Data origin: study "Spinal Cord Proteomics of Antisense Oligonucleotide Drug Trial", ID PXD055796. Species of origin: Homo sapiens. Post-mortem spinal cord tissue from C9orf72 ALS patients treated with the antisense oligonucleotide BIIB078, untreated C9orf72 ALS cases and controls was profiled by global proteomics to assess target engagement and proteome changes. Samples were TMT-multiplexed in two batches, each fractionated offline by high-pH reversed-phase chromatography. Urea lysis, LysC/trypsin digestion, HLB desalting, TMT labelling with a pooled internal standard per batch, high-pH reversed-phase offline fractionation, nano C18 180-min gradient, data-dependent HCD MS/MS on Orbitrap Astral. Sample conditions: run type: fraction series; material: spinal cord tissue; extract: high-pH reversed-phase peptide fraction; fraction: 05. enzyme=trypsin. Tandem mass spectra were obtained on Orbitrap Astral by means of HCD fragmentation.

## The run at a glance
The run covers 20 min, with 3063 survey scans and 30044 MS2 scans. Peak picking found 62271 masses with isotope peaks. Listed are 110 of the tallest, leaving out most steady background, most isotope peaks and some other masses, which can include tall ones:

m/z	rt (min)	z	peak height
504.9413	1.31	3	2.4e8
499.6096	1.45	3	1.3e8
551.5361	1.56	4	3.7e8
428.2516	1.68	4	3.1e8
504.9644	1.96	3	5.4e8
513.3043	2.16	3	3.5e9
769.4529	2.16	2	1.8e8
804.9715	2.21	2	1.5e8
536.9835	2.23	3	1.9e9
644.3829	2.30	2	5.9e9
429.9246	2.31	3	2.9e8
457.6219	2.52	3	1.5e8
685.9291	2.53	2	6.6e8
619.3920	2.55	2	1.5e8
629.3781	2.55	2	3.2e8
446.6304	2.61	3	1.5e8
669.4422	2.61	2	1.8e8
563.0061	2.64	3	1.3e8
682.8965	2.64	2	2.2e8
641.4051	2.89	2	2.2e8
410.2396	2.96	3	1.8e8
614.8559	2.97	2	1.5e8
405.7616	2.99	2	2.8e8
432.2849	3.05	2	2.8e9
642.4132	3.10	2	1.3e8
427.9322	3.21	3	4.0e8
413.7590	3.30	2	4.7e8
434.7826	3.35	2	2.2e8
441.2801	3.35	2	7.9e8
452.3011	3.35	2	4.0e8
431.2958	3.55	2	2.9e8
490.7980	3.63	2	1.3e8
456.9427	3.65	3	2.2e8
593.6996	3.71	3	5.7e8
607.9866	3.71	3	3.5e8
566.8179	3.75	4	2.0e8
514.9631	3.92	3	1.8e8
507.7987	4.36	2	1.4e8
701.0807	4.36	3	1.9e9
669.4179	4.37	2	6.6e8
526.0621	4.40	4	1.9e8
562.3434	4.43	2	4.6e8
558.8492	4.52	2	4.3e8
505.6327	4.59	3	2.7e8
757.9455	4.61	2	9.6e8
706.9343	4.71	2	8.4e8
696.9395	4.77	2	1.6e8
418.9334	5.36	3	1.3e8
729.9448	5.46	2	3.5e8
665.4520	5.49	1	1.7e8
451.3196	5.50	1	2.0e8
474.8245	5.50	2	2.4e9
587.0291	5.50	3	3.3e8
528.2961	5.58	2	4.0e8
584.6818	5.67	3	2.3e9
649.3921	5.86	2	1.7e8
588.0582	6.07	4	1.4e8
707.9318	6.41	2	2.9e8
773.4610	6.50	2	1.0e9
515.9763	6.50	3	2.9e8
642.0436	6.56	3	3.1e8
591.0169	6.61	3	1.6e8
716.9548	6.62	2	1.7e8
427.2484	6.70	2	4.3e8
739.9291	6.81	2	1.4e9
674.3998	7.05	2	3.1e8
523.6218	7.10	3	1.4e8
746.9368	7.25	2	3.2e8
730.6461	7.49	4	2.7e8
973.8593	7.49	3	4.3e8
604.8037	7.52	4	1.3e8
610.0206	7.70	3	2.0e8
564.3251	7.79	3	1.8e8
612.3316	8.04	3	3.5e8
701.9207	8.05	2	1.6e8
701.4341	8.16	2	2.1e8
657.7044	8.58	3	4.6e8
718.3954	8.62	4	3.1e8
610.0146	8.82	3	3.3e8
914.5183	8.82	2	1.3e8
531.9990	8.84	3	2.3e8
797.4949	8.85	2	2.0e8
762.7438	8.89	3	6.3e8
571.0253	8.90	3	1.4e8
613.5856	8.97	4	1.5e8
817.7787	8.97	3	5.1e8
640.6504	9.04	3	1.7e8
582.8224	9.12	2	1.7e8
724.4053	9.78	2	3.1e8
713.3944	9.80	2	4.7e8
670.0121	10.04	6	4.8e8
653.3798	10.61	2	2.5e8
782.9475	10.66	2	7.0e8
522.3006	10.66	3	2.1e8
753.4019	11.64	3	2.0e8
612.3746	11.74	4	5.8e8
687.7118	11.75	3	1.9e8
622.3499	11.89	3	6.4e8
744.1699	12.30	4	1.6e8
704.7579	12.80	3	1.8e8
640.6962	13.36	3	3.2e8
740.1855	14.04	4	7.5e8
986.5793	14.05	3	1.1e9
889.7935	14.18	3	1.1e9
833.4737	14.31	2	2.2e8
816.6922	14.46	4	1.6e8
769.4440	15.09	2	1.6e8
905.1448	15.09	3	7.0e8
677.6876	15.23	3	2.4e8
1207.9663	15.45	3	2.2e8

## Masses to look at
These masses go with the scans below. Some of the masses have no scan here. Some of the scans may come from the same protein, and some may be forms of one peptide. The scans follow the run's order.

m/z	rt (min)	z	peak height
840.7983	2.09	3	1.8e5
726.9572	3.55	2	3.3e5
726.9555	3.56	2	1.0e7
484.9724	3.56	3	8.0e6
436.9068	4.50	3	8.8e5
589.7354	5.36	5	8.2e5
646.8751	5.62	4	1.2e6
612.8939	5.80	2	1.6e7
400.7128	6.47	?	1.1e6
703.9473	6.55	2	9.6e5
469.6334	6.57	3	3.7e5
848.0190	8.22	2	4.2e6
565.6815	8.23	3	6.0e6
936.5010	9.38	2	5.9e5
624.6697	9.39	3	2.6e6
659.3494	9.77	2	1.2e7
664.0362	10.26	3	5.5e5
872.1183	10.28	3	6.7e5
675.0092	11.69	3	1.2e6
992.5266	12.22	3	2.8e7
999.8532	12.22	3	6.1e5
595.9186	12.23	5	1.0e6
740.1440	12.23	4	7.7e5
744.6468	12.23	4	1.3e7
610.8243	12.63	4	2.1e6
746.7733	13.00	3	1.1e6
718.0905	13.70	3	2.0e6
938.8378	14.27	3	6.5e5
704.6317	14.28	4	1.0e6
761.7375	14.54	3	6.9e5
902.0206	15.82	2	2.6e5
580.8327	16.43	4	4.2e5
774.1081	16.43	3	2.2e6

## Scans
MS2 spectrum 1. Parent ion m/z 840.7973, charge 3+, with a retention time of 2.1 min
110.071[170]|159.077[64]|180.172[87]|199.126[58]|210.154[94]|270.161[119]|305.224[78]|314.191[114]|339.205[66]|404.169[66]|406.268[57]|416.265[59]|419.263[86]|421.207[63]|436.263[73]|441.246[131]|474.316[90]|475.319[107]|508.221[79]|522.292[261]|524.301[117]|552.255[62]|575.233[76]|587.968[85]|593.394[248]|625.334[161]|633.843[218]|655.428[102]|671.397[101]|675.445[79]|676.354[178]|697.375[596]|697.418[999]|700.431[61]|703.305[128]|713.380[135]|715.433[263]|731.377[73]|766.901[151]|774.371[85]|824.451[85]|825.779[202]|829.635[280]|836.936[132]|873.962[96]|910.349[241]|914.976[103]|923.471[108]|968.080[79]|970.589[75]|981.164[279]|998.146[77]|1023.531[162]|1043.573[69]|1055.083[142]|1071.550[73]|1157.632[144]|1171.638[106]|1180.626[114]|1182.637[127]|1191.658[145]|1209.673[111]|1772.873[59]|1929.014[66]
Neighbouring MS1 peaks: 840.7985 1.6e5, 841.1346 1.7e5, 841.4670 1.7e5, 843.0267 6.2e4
Peak labels:
593.394 → y3
970.589 → y6
923.471 → y15²⁺
1023.531 → y17²⁺
475.319 → b2
675.445 → b4
1043.573 → b8
522.292 → b8²⁺
1157.632 → b9
676.354 → b11²⁺
1209.673 → y9-NH3
914.976 → y15-NH3²⁺
1929.014 → y16-H2O
731.377 → b12-H2O²⁺
766.901 → b13-H2O²⁺
873.962 → b15-H2O²⁺
110.071 → H immonium
Proposed peptide: (+304.21)-AVVTHSSGNHGQALTYAAK(+304.21) (90%)

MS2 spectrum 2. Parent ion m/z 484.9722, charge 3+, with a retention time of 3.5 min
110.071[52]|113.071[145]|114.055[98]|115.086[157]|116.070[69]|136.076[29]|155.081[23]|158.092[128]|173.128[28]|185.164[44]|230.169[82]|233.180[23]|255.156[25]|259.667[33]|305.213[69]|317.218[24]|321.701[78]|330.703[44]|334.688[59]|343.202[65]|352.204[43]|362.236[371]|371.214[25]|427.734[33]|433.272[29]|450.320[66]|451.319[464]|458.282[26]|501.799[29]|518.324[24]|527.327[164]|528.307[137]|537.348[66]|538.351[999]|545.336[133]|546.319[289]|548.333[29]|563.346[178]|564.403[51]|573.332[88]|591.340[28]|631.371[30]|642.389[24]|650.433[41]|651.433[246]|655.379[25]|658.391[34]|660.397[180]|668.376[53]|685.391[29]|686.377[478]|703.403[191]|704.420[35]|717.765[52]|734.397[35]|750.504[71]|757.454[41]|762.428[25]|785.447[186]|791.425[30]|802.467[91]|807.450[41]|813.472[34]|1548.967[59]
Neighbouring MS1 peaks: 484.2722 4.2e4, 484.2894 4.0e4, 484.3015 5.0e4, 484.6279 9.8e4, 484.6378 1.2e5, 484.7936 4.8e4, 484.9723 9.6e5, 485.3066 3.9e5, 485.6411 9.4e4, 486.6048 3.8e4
Peak labels:
451.319 → y1
538.351 → y2
651.433 → y3
750.504 → y4
362.236 → b1
546.319 → b3
703.403 → b4
352.204 → b4²⁺
802.467 → b5
458.282 → b6²⁺
501.799 → b7²⁺
317.218 → y3-H2O²⁺
528.307 → b3-H2O
685.391 → b4-H2O
686.377 → b4-NH3
343.202 → b4-H2O²⁺
785.447 → b5-NH3
518.324 → a3
305.213 → tag ion
Proposed peptide: (+304.21)-GPSR(+0.98)VISK(+304.21) (90%)

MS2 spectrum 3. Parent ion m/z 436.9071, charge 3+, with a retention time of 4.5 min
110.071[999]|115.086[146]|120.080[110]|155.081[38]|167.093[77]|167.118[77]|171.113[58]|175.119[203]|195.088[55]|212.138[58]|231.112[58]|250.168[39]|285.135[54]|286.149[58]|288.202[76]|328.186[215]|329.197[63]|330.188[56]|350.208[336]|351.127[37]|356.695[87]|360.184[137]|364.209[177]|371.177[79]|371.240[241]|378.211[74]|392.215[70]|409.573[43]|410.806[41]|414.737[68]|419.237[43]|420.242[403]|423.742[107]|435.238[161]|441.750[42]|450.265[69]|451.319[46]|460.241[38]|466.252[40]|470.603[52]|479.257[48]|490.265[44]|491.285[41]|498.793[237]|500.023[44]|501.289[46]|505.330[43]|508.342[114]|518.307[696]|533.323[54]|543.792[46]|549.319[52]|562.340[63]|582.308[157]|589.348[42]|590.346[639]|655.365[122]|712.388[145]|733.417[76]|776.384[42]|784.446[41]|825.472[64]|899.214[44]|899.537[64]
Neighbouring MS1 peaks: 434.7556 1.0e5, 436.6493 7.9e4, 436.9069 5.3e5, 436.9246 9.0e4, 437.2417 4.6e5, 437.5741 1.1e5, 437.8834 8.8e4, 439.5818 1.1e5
Peak labels:
175.119 → y1
288.202 → y2
435.238 → y3
582.308 → y4
360.184 → y5²⁺
776.384 → y6
420.242 → b1
533.323 → b2
590.346 → b3
364.209 → b4²⁺
371.240 → y3-CH4SO
518.307 → y4-CH4SO
655.365 → y5-CH4SO
328.186 → y5-CH4SO²⁺
712.388 → y6-CH4SO
825.472 → y7-CH4SO
505.330 → a2
167.093 → int(GH-CO)
171.113 → int(LG)
195.088 → int(GH)
285.135 → int(HF)
110.071 → H immonium
120.080 → F immonium
Proposed peptide: (+304.21)-DLGHFM(+15.99)LR (99%)

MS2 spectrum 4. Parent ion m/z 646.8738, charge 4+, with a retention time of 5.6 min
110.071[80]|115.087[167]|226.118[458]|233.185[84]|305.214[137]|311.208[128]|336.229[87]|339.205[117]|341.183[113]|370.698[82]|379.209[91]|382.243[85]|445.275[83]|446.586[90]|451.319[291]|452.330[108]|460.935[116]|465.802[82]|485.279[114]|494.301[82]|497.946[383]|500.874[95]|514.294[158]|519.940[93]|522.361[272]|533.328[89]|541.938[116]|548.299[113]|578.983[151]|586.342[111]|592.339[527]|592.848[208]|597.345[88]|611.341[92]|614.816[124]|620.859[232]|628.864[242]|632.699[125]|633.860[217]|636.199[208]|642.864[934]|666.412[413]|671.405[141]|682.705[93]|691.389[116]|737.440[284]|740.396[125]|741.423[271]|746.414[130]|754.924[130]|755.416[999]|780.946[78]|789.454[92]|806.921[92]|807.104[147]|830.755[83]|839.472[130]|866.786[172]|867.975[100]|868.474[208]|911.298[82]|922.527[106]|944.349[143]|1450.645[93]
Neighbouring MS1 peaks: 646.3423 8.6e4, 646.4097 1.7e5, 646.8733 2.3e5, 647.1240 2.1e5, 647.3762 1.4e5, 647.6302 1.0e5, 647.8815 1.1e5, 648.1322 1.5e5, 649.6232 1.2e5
Peak labels:
451.319 → y1
522.361 → y2
666.412 → y4
737.440 → y5
336.229 → b3²⁺
514.294 → b7²⁺
592.339 → b9²⁺
642.864 → b10²⁺
691.389 → b11²⁺
755.416 → b12²⁺
839.472 → b14²⁺
867.975 → b15²⁺
445.275 → y7-H2O²⁺
633.860 → b10-H2O²⁺
746.414 → b12-H2O²⁺
226.118 → int(PQ)
305.214 → tag ion
Proposed peptide: (+304.21)-RPLSGPDVGTPQPAGLASGAK(+304.21) (99%)

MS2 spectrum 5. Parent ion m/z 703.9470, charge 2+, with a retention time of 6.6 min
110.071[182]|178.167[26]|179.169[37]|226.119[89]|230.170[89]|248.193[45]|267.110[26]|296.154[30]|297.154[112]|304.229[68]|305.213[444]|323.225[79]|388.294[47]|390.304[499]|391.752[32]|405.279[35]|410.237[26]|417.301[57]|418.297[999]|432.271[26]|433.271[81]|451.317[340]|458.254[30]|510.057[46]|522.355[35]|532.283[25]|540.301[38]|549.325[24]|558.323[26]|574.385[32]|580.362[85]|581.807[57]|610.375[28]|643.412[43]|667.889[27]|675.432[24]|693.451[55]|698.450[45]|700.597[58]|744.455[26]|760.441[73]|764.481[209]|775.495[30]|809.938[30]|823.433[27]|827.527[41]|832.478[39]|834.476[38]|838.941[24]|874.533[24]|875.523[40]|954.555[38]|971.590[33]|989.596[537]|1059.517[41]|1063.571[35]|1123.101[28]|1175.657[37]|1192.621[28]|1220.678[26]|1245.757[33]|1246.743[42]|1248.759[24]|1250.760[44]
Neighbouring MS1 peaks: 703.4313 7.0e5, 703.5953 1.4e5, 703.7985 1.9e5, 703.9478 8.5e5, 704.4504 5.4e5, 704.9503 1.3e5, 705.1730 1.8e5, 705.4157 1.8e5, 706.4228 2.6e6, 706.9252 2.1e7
Peak labels:
451.317 → y1
580.362 → y2
693.451 → y3
764.481 → y4
989.596 → y6
418.297 → b1
643.412 → b3
827.527 → b5
675.432 → y3-H2O
874.533 → y5-H2O
875.523 → y5-NH3
971.590 → y6-H2O
390.304 → a1
226.119 → int(PQ)
297.154 → int(PQA)
410.237 → int(PQAL)
305.213 → tag ion
Proposed peptide: (+304.21)-IPQALEK(+304.21) (95%)

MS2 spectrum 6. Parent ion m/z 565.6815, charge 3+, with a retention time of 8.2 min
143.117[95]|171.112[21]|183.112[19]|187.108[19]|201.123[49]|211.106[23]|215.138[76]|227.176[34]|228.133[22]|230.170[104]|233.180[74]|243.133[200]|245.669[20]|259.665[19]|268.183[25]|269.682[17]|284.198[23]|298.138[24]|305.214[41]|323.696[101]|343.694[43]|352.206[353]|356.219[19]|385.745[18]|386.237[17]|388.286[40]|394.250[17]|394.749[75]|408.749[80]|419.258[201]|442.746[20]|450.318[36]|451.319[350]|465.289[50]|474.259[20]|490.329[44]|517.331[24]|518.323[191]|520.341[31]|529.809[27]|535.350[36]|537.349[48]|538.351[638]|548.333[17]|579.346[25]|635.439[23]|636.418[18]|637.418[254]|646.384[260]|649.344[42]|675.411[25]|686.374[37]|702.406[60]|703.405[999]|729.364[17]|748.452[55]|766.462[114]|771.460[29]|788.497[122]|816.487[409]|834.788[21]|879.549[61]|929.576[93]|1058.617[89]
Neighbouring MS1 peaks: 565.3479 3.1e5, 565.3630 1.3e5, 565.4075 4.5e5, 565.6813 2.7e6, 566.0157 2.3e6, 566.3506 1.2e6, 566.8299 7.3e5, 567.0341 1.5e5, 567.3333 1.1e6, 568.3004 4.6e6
Peak labels:
451.319 → y1
538.351 → y2
269.682 → y2²⁺
637.418 → y3
766.462 → y4
879.549 → y5
419.258 → b1
518.323 → b2
646.384 → b3
703.405 → b4
816.487 → b5
929.576 → b6
1058.617 → b7
520.341 → y2-H2O
748.452 → y4-H2O
686.374 → b4-NH3
490.329 → a2
675.411 → a4
788.497 → a5
143.117 → int(GI-CO)
171.112 → int(GI)
187.108 → int(VS)
215.138 → int(LE-CO)
227.176 → int(IL)
228.133 → int(VQ)
243.133 → int(LE)
284.198 → int(GIL)
356.219 → int(ILE)
305.214 → tag ion
Proposed peptide: (+304.21)-NVQGILEVSK(+304.21) (99%)

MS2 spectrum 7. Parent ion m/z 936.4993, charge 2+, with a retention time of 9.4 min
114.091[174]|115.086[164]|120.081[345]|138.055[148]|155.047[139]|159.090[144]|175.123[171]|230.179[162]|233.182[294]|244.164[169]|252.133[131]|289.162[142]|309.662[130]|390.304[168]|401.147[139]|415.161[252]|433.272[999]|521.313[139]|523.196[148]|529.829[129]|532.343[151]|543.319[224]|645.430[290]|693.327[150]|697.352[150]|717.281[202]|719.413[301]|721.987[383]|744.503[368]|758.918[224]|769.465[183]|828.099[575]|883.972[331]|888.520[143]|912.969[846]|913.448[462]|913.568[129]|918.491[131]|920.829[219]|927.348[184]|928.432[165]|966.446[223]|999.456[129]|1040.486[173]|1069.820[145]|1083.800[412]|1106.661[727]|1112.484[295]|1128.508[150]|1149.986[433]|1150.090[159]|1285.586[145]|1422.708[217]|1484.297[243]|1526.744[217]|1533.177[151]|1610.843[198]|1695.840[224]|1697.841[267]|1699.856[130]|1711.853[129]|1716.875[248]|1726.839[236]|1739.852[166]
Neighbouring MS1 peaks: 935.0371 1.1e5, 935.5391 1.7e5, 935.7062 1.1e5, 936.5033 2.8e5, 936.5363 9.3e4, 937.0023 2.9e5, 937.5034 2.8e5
Peak labels:
289.162 → y2
999.456 → y8
1128.508 → y9
433.272 → b1
532.343 → b2
645.430 → b3
744.503 → b4
1422.708 → y12-NH3
120.081 → F immonium
Proposed peptide: (+304.21)-QVLVENFSNFTNR (99%)

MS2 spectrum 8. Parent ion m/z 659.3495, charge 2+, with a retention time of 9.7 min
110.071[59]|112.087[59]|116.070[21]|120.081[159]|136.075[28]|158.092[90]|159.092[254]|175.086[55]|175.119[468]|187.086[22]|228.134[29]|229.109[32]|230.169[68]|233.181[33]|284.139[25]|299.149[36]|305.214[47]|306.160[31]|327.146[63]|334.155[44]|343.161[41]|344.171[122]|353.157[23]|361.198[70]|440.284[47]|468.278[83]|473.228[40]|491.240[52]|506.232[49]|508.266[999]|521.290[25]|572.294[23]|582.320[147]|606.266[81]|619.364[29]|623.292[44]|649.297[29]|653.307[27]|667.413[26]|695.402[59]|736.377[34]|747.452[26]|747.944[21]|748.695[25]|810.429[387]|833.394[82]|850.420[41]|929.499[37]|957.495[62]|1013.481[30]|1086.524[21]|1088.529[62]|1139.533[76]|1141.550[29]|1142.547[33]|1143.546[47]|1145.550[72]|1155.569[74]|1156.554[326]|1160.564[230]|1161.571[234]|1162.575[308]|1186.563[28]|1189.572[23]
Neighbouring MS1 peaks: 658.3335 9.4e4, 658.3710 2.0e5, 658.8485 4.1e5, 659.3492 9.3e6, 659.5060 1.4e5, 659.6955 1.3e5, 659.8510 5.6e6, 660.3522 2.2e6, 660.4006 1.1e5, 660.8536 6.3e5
Peak labels:
175.119 → y1
361.198 → y2
508.266 → y3
623.292 → y4
736.377 → y5
850.420 → y6
468.278 → b1
582.320 → b2
695.402 → b3
810.429 → b4
957.495 → b5
158.092 → y1-NH3
344.171 → y2-NH3
491.240 → y3-NH3
606.266 → y4-NH3
833.394 → y6-NH3
440.284 → a1
667.413 → a3
929.499 → a5
228.134 → int(NL)
306.160 → int(FW-CO)
334.155 → int(FW)
343.161 → int(NLD)
112.087 → R-NH3 immonium
120.081 → F immonium
136.075 → Y immonium
159.092 → W immonium
305.214 → tag ion
Proposed peptide: (+304.21)-YNLDFWR (99%)

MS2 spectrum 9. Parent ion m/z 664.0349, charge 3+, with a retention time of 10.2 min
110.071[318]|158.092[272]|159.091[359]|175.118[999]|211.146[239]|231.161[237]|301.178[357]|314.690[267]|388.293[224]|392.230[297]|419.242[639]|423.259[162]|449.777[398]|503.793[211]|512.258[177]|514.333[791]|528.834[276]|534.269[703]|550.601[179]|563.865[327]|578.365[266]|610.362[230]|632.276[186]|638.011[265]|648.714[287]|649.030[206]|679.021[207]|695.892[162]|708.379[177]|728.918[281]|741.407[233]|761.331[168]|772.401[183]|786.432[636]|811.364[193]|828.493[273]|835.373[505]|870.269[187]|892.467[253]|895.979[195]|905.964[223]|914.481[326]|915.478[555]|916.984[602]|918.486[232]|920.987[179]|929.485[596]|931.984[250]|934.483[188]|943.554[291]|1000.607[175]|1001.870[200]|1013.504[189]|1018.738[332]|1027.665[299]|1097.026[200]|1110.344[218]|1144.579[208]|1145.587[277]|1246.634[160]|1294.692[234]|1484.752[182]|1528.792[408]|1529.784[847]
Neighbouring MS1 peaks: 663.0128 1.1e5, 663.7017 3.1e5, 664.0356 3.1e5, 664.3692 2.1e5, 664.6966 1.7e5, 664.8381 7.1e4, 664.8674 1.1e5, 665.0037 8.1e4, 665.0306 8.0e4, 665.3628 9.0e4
Peak labels:
175.118 → y1
419.242 → y3
534.269 → y4
835.373 → y6
1144.579 → y9
231.161 → b1²⁺
423.259 → b5²⁺
158.092 → y1-NH3
314.690 → b3-NH3²⁺
828.493 → b5-NH3
159.091 → W immonium
1145.587 → y9 isotope
Proposed peptide: (+304.21)-RPSVTPLVWDDMLR selected as M+1 (70%)

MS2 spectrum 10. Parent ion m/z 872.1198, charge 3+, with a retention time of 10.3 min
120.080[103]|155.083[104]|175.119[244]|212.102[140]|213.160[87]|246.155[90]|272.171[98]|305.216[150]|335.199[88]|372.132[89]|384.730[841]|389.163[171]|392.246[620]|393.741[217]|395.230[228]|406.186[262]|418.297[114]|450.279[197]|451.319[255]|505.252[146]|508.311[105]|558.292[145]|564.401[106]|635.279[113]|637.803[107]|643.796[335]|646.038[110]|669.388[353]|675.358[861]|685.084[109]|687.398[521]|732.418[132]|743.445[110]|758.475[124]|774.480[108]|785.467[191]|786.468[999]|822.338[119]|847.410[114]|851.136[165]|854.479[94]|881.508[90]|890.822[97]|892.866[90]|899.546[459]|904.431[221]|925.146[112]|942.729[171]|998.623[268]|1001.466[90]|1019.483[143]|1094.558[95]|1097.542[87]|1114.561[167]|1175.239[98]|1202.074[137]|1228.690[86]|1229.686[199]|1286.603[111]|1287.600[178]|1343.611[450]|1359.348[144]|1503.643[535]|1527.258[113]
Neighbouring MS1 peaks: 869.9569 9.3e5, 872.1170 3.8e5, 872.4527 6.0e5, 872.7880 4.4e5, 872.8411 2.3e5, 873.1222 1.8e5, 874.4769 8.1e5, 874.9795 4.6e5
Peak labels:
175.119 → y1
246.155 → y2
406.186 → y3
505.252 → y4
675.358 → y6
847.410 → y8
904.431 → y9
1286.603 → y13
643.796 → y13²⁺
1343.611 → y14
1503.643 → y15
392.246 → b1
687.398 → b4
786.468 → b5
899.546 → b6
998.623 → b7
389.163 → y3-NH3
635.279 → y13-NH3²⁺
669.388 → b4-H2O
758.475 → a5
155.083 → int(GP)
212.102 → int(GPG)
213.160 → int(VL)
372.132 → int(C(+57.02)GPG)
395.230 → int(PPTV)
508.311 → int(PPTVL)
305.216 → tag ion
Proposed peptide: (+304.21)-SPPTVLVIC(+57.02)GPGNNGGDGLVC(+57.02)AR (99%)

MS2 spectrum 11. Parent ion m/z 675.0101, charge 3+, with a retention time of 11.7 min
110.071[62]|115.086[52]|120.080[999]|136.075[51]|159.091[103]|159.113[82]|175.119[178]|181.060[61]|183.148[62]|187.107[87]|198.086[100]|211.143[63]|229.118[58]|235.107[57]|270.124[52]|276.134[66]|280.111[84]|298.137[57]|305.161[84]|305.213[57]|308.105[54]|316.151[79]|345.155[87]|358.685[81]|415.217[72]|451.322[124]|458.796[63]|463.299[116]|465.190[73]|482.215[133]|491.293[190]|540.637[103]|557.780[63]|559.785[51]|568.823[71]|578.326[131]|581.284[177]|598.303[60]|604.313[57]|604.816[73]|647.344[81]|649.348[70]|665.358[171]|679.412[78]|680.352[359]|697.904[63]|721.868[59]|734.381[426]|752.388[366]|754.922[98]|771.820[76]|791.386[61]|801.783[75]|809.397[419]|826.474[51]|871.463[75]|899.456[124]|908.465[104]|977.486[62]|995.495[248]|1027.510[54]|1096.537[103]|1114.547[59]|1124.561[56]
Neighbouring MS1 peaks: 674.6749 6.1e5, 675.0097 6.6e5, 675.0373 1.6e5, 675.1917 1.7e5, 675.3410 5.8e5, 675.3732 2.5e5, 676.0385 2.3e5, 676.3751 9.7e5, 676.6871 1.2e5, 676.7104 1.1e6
Peak labels:
175.119 → y1
482.215 → y3
581.284 → y4
680.352 → y5
809.397 → y6
908.465 → y7
995.495 → y8
491.293 → b1
578.326 → b2
665.358 → b3
752.388 → b4
899.456 → b5
1027.510 → b6
1114.547 → b7
305.161 → y2-NH3
465.190 → y3-NH3
791.386 → y6-H2O
977.486 → y8-H2O
647.344 → b3-H2O
734.381 → b4-H2O
1096.537 → b7-H2O
463.299 → a1
871.463 → a5
159.113 → int(SV-CO)
187.107 → int(SV)
229.118 → int(VE)
235.107 → int(SF)
276.134 → int(FQ)
280.111 → int(C(+57.02)F-CO)
298.137 → int(SVE-H2O)
308.105 → int(C(+57.02)F)
316.151 → int(SVE)
415.217 → int(SVEV)
120.080 → F immonium
159.091 → W immonium
305.213 → tag ion
Proposed peptide: (+304.21)-WSSSFQSVEVVC(+57.02)FR selected as M+1 (99%)

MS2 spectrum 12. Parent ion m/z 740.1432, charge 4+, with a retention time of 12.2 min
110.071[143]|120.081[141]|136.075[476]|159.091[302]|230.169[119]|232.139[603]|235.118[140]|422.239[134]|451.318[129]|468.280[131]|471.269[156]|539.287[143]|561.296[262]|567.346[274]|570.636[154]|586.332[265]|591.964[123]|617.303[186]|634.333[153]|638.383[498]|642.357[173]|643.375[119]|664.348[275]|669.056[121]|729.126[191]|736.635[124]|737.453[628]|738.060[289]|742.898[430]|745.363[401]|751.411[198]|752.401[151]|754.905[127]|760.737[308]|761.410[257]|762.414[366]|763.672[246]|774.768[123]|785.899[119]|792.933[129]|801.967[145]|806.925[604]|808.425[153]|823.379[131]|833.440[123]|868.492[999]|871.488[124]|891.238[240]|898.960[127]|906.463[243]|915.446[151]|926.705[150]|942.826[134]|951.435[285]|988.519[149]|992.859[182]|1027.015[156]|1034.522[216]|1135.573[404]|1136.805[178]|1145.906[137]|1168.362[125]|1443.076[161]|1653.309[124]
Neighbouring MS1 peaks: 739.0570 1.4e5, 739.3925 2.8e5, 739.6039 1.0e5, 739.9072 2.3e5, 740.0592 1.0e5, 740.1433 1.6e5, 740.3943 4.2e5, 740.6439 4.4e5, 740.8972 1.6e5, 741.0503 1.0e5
Peak labels:
232.139 → y2
561.296 → y5
906.463 → y8
1034.522 → y10
1135.573 → y11
468.280 → b1
567.346 → b2
638.383 → b3
737.453 → b4
868.492 → b5
742.898 → b11²⁺
806.925 → b12²⁺
642.357 → y6-H2O
664.348 → y13-H2O²⁺
785.899 → y15-H2O²⁺
235.118 → int(PH)
617.303 → int(PPHIGD)
110.071 → H immonium
136.075 → Y immonium
Proposed peptide: (+304.21)-YVAVMPPHIGDQPLTGAYT(-18.01)VTLDGR (10%); or (+304.21)-YVAVMPPHIGDQPLTGAYTVT(-18.01)LDGR (10%); or (+304.21)-YVAVMPPHIGDQPLTGAYTVTLD(-18.01)GR (5%)

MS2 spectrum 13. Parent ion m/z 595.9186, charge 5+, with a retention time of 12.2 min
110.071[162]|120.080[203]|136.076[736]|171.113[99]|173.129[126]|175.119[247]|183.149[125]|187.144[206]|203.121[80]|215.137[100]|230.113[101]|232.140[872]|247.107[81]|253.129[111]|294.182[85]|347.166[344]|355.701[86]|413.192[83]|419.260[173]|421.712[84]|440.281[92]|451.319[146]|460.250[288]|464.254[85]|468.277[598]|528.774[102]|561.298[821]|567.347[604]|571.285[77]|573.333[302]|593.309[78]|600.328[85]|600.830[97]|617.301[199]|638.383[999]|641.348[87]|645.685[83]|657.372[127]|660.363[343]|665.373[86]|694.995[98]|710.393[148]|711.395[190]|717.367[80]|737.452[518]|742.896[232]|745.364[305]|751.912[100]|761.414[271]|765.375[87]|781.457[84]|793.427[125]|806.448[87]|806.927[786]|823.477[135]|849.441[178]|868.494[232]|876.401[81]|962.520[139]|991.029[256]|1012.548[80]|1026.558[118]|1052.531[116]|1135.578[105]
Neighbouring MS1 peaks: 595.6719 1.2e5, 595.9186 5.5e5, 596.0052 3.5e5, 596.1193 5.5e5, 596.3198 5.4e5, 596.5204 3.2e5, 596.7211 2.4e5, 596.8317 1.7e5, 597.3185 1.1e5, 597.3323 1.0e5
Peak labels:
175.119 → y1
232.140 → y2
347.166 → y3
460.250 → y4
561.298 → y5
660.363 → y6
761.414 → y7
1052.531 → y10
468.277 → b1
567.347 → b2
638.383 → b3
737.452 → b4
868.494 → b5
600.328 → b8²⁺
742.896 → b11²⁺
806.927 → b12²⁺
962.520 → b15²⁺
991.029 → b16²⁺
1026.558 → b17²⁺
1135.578 → y11-H2O
440.281 → a1
171.113 → int(VA)
187.144 → int(LT-CO)
215.137 → int(LT)
230.113 → int(TGA)
617.301 → int(PPHIGD)
110.071 → H immonium
136.076 → Y immonium
600.830 → b8²⁺ isotope
Proposed peptide: (+304.21)-YVAVMPPHIGDQPLTGAYTVTLDGR (99%)
Likely also present: (+304.21)-NPGFEIIHGLLDR/3 at m/z 595.67, with b3 573.333, y6 710.393, y7 823.477, b5 849.441

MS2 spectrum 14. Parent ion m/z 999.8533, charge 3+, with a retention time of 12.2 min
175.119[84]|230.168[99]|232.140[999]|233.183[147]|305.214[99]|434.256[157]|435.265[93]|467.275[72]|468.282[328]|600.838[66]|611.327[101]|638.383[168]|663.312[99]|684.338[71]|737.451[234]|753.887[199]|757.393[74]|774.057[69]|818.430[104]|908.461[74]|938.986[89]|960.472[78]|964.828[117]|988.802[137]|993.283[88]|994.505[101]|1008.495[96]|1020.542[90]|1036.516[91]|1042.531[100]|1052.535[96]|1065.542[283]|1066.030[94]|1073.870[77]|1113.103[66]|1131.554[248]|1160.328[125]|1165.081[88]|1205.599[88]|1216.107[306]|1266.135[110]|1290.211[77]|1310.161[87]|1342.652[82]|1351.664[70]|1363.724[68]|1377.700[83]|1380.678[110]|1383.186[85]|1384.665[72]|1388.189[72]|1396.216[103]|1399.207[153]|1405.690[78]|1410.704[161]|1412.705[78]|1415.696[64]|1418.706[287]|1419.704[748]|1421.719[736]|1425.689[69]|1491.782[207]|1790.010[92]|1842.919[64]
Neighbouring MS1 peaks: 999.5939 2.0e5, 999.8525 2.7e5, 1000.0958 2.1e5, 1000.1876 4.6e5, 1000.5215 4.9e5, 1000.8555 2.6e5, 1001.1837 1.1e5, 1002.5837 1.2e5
Peak labels:
175.119 → y1
232.140 → y2
1052.535 → y10
1363.724 → y13
1491.782 → y14
1065.542 → y20²⁺
1216.107 → y23²⁺
468.282 → b1
638.383 → b3
737.451 → b4
753.887 → b11²⁺
1008.495 → y19-NH3²⁺
305.214 → tag ion
Proposed peptide: (+304.21)-YVAVMPPHIGDQPLTGAYTVTLDGR, carrying a sodium ion in place of a proton (+21.982 Da) at an undetermined site (40%)

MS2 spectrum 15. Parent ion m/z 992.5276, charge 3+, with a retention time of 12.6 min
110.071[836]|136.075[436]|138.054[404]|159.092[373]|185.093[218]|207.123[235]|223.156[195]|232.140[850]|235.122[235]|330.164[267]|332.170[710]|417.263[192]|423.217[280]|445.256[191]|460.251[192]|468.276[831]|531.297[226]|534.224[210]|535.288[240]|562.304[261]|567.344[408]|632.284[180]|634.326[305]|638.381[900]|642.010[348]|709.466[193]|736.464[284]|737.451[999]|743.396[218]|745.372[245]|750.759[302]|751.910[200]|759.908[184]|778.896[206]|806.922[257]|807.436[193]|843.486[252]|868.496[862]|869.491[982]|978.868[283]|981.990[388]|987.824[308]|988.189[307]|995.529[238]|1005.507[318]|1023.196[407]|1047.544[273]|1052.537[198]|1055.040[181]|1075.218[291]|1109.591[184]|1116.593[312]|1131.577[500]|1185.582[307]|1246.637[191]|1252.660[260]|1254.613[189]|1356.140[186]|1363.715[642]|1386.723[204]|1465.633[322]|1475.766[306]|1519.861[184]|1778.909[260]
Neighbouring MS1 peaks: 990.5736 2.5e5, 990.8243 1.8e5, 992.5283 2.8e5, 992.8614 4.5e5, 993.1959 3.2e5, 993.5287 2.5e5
Same neutral mass as scan 13, in a different charge state and at about the same time. Shared peaks include that scan's b2, b3, b4, b5, b12²⁺, y2, y4 and y10.
Peak labels:
232.140 → y2
460.251 → y4
1052.537 → y10
1363.715 → y13
468.276 → b1
567.344 → b2
638.381 → b3
737.451 → b4
868.496 → b5
806.922 → b12²⁺
743.396 → y7-H2O
330.164 → int(TLD)
332.170 → int(PPH)
445.256 → int(PPHI)
110.071 → H immonium
136.075 → Y immonium
Proposed peptide: (+304.21)-YVAVMPPHIGDQPLTGAYTVTLDGR (90%)

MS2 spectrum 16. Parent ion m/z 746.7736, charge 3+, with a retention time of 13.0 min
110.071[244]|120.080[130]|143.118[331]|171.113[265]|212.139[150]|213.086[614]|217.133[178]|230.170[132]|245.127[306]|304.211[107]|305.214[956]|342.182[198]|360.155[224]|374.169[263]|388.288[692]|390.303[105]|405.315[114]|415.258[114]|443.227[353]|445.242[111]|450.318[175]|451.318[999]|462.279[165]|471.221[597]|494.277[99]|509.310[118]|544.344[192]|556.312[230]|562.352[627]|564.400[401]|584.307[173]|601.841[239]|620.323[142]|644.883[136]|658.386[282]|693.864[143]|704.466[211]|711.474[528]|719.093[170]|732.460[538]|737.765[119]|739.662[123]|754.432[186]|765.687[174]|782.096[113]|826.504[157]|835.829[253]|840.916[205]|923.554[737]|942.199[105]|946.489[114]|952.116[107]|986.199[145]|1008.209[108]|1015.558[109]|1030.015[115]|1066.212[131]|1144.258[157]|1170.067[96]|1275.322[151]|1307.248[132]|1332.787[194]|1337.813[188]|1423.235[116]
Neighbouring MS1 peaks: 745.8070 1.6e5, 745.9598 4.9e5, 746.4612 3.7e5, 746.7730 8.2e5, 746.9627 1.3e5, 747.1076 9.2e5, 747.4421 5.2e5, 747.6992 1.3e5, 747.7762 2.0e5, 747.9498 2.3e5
Peak labels:
451.318 → y1
564.400 → y2
711.474 → y3
826.504 → y4
923.554 → y5
462.279 → y5²⁺
171.113 → b2
732.460 → b4
415.258 → b5²⁺
601.841 → b8²⁺
658.386 → b9²⁺
143.118 → a2
704.466 → a4
342.182 → int(PPF)
360.155 → int(PDF)
374.169 → int(PFE)
471.221 → int(PPFE)
584.307 → int(PPFEL)
120.080 → F immonium
305.214 → tag ion
Proposed peptide: GIEK(+304.21)PPFELPDFIK(+304.21) (99%)

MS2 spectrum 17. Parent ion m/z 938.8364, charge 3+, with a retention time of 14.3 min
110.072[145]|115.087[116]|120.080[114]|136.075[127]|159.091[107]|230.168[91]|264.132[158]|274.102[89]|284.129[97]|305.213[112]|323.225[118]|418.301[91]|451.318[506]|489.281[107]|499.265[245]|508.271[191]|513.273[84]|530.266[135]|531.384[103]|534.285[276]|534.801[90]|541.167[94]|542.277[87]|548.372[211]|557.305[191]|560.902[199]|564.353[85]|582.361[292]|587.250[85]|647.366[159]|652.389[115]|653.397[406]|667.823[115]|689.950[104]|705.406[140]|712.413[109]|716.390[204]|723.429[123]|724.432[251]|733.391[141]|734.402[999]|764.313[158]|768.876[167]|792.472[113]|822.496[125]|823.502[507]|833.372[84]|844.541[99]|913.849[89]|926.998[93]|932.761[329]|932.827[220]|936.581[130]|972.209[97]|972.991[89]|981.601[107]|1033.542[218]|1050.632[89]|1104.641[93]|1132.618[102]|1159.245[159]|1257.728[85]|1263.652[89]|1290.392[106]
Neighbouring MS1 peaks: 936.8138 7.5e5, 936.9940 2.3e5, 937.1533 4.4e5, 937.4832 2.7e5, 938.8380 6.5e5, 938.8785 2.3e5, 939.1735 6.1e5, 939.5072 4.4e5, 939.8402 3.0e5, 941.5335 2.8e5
Peak labels:
451.318 → y1
582.361 → y2
653.397 → y3
724.432 → y4
823.502 → y5
936.581 → y6
534.285 → b2
647.366 → b3
734.402 → b4
1033.542 → b7
1132.618 → b8
1263.652 → b9
716.390 → b4-H2O
932.827 → precursor-H2O³⁺
274.102 → int(SEG)
530.266 → int(PTTVM)
305.213 → tag ion
Proposed peptide: (+304.21)-NDLSPTTVMSEGARN(+0.98)IVAAMK(+304.21) (85%); or (+304.21)-NDLSPTTVMSEGARNIVAAMK(+304.21) selected as M+1 (5%)

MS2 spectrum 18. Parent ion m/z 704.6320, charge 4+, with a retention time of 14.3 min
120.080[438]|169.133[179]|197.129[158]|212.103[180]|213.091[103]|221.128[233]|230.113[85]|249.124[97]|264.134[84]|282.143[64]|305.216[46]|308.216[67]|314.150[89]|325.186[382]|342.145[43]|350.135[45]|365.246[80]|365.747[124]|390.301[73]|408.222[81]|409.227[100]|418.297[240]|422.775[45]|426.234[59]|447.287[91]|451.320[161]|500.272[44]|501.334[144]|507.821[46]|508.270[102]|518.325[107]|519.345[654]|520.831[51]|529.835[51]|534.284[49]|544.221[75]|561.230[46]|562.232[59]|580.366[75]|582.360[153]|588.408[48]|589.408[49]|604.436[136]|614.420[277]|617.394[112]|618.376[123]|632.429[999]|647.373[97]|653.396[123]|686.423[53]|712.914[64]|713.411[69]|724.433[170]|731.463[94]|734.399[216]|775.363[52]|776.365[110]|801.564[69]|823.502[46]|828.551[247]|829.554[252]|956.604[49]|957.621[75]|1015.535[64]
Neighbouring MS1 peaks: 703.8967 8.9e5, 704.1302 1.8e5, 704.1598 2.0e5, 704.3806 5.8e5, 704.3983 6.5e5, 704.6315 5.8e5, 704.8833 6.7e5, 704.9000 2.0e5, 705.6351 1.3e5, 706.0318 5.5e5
Peak labels:
451.320 → y1
582.360 → y2
653.396 → y3
724.433 → y4
823.502 → y5
534.284 → b2
647.373 → b3
734.399 → b4
1015.535 → b7-H2O
305.216 → tag ion
Proposed peptide: (+304.21)-NDLSPTTVMSEGARN(+0.98)IVAAMK(+304.21) selected as M+1 (85%)

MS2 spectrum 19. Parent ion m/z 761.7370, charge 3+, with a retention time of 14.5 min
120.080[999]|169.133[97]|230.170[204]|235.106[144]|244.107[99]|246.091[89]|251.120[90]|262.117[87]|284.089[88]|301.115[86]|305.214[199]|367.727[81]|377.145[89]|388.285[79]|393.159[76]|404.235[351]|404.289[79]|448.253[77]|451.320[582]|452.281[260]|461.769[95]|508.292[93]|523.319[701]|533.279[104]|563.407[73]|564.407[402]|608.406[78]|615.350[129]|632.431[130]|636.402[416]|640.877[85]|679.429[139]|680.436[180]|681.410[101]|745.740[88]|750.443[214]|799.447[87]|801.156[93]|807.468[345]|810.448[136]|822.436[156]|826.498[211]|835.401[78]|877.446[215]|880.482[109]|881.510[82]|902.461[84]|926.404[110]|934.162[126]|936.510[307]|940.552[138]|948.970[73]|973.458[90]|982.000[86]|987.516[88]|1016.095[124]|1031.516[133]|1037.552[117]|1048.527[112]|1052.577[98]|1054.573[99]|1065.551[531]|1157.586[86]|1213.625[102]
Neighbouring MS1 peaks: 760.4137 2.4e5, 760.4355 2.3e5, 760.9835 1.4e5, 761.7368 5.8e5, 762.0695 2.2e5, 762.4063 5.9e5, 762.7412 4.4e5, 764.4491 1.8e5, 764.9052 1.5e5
Peak labels:
451.320 → y1
564.407 → y2
679.429 → y3
826.498 → y4
452.281 → b1
523.319 → b2
636.402 → b3
750.443 → b4
807.468 → b5
936.510 → b6
1065.551 → b7
461.769 → y5-H2O²⁺
1048.527 → b7-NH3
608.406 → a3
1037.552 → a7
246.091 → int(MN)
262.117 → int(NF)
301.115 → int(NGE)
377.145 → int(NFD)
393.159 → int(FMN)
120.080 → F immonium
305.214 → tag ion
Proposed peptide: (+304.21)-FALNGEEFMNFDLK(+304.21) (99%)

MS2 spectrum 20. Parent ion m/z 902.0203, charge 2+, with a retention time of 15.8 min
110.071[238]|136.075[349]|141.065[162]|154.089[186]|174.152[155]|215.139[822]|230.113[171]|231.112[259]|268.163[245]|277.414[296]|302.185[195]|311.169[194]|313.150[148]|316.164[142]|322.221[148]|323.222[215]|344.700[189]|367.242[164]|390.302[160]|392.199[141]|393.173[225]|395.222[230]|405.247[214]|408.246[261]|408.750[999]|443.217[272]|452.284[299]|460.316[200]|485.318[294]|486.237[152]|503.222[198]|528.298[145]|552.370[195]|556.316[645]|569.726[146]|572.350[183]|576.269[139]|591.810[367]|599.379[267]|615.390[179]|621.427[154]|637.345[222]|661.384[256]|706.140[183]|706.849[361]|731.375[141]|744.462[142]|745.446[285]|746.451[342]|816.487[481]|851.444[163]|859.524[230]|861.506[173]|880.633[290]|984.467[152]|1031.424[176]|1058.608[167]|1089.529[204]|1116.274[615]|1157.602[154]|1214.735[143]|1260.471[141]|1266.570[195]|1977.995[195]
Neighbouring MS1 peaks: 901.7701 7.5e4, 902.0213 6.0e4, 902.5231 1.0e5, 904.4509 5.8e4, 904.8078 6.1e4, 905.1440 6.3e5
Peak labels: none
Proposed peptide: no confident match

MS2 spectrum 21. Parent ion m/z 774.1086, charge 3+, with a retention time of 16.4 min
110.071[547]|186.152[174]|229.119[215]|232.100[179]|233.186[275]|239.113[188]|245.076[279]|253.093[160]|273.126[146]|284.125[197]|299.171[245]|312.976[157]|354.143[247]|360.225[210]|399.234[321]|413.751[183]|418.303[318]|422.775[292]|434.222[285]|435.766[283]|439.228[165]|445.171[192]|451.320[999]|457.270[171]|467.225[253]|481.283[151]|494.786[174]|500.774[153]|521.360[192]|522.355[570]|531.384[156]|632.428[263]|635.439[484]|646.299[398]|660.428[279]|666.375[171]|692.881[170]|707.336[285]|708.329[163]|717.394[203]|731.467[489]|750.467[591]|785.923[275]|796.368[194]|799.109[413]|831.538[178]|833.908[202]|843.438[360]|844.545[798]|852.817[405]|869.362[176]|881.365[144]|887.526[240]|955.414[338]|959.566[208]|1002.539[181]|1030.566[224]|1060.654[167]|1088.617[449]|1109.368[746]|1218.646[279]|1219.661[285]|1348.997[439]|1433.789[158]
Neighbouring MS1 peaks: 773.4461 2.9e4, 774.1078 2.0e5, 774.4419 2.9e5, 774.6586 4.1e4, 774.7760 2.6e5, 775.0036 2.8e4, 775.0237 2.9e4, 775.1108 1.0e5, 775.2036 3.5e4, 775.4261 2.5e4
Peak labels:
451.320 → y1
522.355 → y2
635.439 → y3
750.467 → y4
887.526 → y5
494.786 → y6²⁺
418.303 → b1
531.384 → b2
660.428 → b3
731.467 → b4
844.545 → b5
959.566 → b6
1088.617 → b7
1219.661 → b8
1433.789 → b10
785.923 → b11²⁺
843.438 → b12²⁺
632.428 → a3
229.119 → int(LD)
239.113 → int(TH)
245.076 → int(DE)
253.093 → int(HD)
354.143 → int(THD)
467.225 → int(LTHD)
110.071 → H immonium
Proposed peptide: (+304.21)-LLEALDEMLTHDIAK(+304.21) (99%)

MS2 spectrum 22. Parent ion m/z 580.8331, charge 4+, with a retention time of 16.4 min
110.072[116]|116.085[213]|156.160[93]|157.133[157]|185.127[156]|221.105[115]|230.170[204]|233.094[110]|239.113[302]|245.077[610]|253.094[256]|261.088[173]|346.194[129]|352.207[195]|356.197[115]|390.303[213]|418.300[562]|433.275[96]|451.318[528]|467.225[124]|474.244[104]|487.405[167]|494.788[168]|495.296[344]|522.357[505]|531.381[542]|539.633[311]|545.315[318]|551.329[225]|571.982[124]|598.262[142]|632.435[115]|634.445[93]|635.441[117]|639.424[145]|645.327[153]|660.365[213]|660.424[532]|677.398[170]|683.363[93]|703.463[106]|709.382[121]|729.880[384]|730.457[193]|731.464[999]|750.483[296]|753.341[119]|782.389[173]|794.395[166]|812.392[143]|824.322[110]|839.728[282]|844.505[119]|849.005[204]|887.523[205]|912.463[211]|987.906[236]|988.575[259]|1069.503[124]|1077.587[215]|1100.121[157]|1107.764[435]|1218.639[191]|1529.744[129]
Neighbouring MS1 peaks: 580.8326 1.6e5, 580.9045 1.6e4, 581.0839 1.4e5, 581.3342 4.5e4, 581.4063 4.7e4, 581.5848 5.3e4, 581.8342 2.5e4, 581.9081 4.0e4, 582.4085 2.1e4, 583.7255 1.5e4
Same neutral mass as scan 21, in a different charge state and at about the same time. Recurring here: scan 21's b2, b3, b4, y1, y2, y3, y5 and y6²⁺.
Peak labels:
451.318 → y1
522.357 → y2
635.441 → y3
887.523 → y5
988.575 → y6
494.788 → y6²⁺
551.329 → y7²⁺
418.300 → b1
531.381 → b2
660.424 → b3
731.464 → b4
729.880 → y10-H2O²⁺
390.303 → a1
632.435 → a3
703.463 → a4
467.225 → int(LTHD)
110.072 → H immonium
Proposed peptide: (+304.21)-LLEALDEMLTHDIAK(+304.21) (99%)

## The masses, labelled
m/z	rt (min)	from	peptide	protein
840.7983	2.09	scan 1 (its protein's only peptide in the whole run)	(+304.21)-AVVTHSSGNHGQALTYAAK(+304.21)	SRR (rests on one peptide)
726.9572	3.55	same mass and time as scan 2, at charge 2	(+304.21)-GPSR(+0.98)VISK(+304.21)	BLVRB
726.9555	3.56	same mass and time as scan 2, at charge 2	(+304.21)-GPSR(+0.98)VISK(+304.21)	BLVRB
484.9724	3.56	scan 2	(+304.21)-GPSR(+0.98)VISK(+304.21)	BLVRB
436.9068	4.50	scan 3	(+304.21)-DLGHFM(+15.99)LR	BLVRB
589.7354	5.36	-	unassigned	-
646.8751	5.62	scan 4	(+304.21)-RPLSGPDVGTPQPAGLASGAK(+304.21)	PAK4
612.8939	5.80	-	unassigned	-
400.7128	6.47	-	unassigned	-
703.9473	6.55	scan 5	(+304.21)-IPQALEK(+304.21)	SF3B2
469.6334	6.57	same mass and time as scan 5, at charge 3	(+304.21)-IPQALEK(+304.21)	SF3B2
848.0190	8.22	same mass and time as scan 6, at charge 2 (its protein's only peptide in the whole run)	(+304.21)-NVQGILEVSK(+304.21)	NAXD (rests on one peptide)
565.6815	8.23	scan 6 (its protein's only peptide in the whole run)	(+304.21)-NVQGILEVSK(+304.21)	NAXD (rests on one peptide)
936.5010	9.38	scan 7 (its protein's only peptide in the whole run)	(+304.21)-QVLVENFSNFTNR	TBXAS1 (rests on one peptide)
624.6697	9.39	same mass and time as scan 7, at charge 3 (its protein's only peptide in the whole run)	(+304.21)-QVLVENFSNFTNR	TBXAS1 (rests on one peptide)
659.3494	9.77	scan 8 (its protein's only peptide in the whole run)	(+304.21)-YNLDFWR	GFUS (rests on one peptide)
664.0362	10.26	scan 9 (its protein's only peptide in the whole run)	(+304.21)-RPSVTPLVWDDMLR selected as M+1 (uncertain)	HEXD, if the peptide is right (rests on one peptide)
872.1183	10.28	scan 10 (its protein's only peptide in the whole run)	(+304.21)-SPPTVLVIC(+57.02)GPGNNGGDGLVC(+57.02)AR	NAXE (rests on one peptide)
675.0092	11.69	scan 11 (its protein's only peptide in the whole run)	(+304.21)-WSSSFQSVEVVC(+57.02)FR selected as M+1	ATG7 (rests on one peptide)
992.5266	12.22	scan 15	(+304.21)-YVAVMPPHIGDQPLTGAYTVTLDGR	BLVRB
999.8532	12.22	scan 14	(+304.21)-YVAVMPPHIGDQPLTGAYTVTLDGR plus a sodium ion in place of a proton (+21.982 Da), site not determined (only a guess)	BLVRB, if the peptide is right
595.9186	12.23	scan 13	(+304.21)-YVAVMPPHIGDQPLTGAYTVTLDGR	BLVRB
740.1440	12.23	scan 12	(+304.21)-YVAVMPPHIGDQPLTGAYT(-18.01)VTLDGR (only a guess)	BLVRB, if the peptide is right
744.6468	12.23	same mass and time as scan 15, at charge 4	(+304.21)-YVAVMPPHIGDQPLTGAYTVTLDGR	BLVRB
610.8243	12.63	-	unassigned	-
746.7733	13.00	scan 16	GIEK(+304.21)PPFELPDFIK(+304.21)	SF3B2
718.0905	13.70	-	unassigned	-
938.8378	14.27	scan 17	(+304.21)-NDLSPTTVMSEGARN(+0.98)IVAAMK(+304.21)	BLVRB
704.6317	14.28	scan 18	(+304.21)-NDLSPTTVMSEGARN(+0.98)IVAAMK(+304.21) selected as M+1	BLVRB
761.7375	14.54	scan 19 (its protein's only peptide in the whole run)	(+304.21)-FALNGEEFMNFDLK(+304.21)	FCGRT (rests on one peptide)
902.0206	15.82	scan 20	unassigned	-
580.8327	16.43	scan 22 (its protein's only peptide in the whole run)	(+304.21)-LLEALDEMLTHDIAK(+304.21)	EHD2 (rests on one peptide)
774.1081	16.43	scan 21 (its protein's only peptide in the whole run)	(+304.21)-LLEALDEMLTHDIAK(+304.21)	EHD2 (rests on one peptide)

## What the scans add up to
- Scans 2, 3, 13, 15, 17 and 18: 4 peptides of Flavin reductase (NADPH) (BLVRB, P30043). These scans cover residues 79-99, 146-178 and 180-187 of its 206 residues. Scans 12 and 14 may belong here too.
- Scans 5 and 16: 2 peptides of Splicing factor 3B subunit 2 (SF3B2, Q13435). These scans cover residues 269-275 and 516-529 of its 895 residues.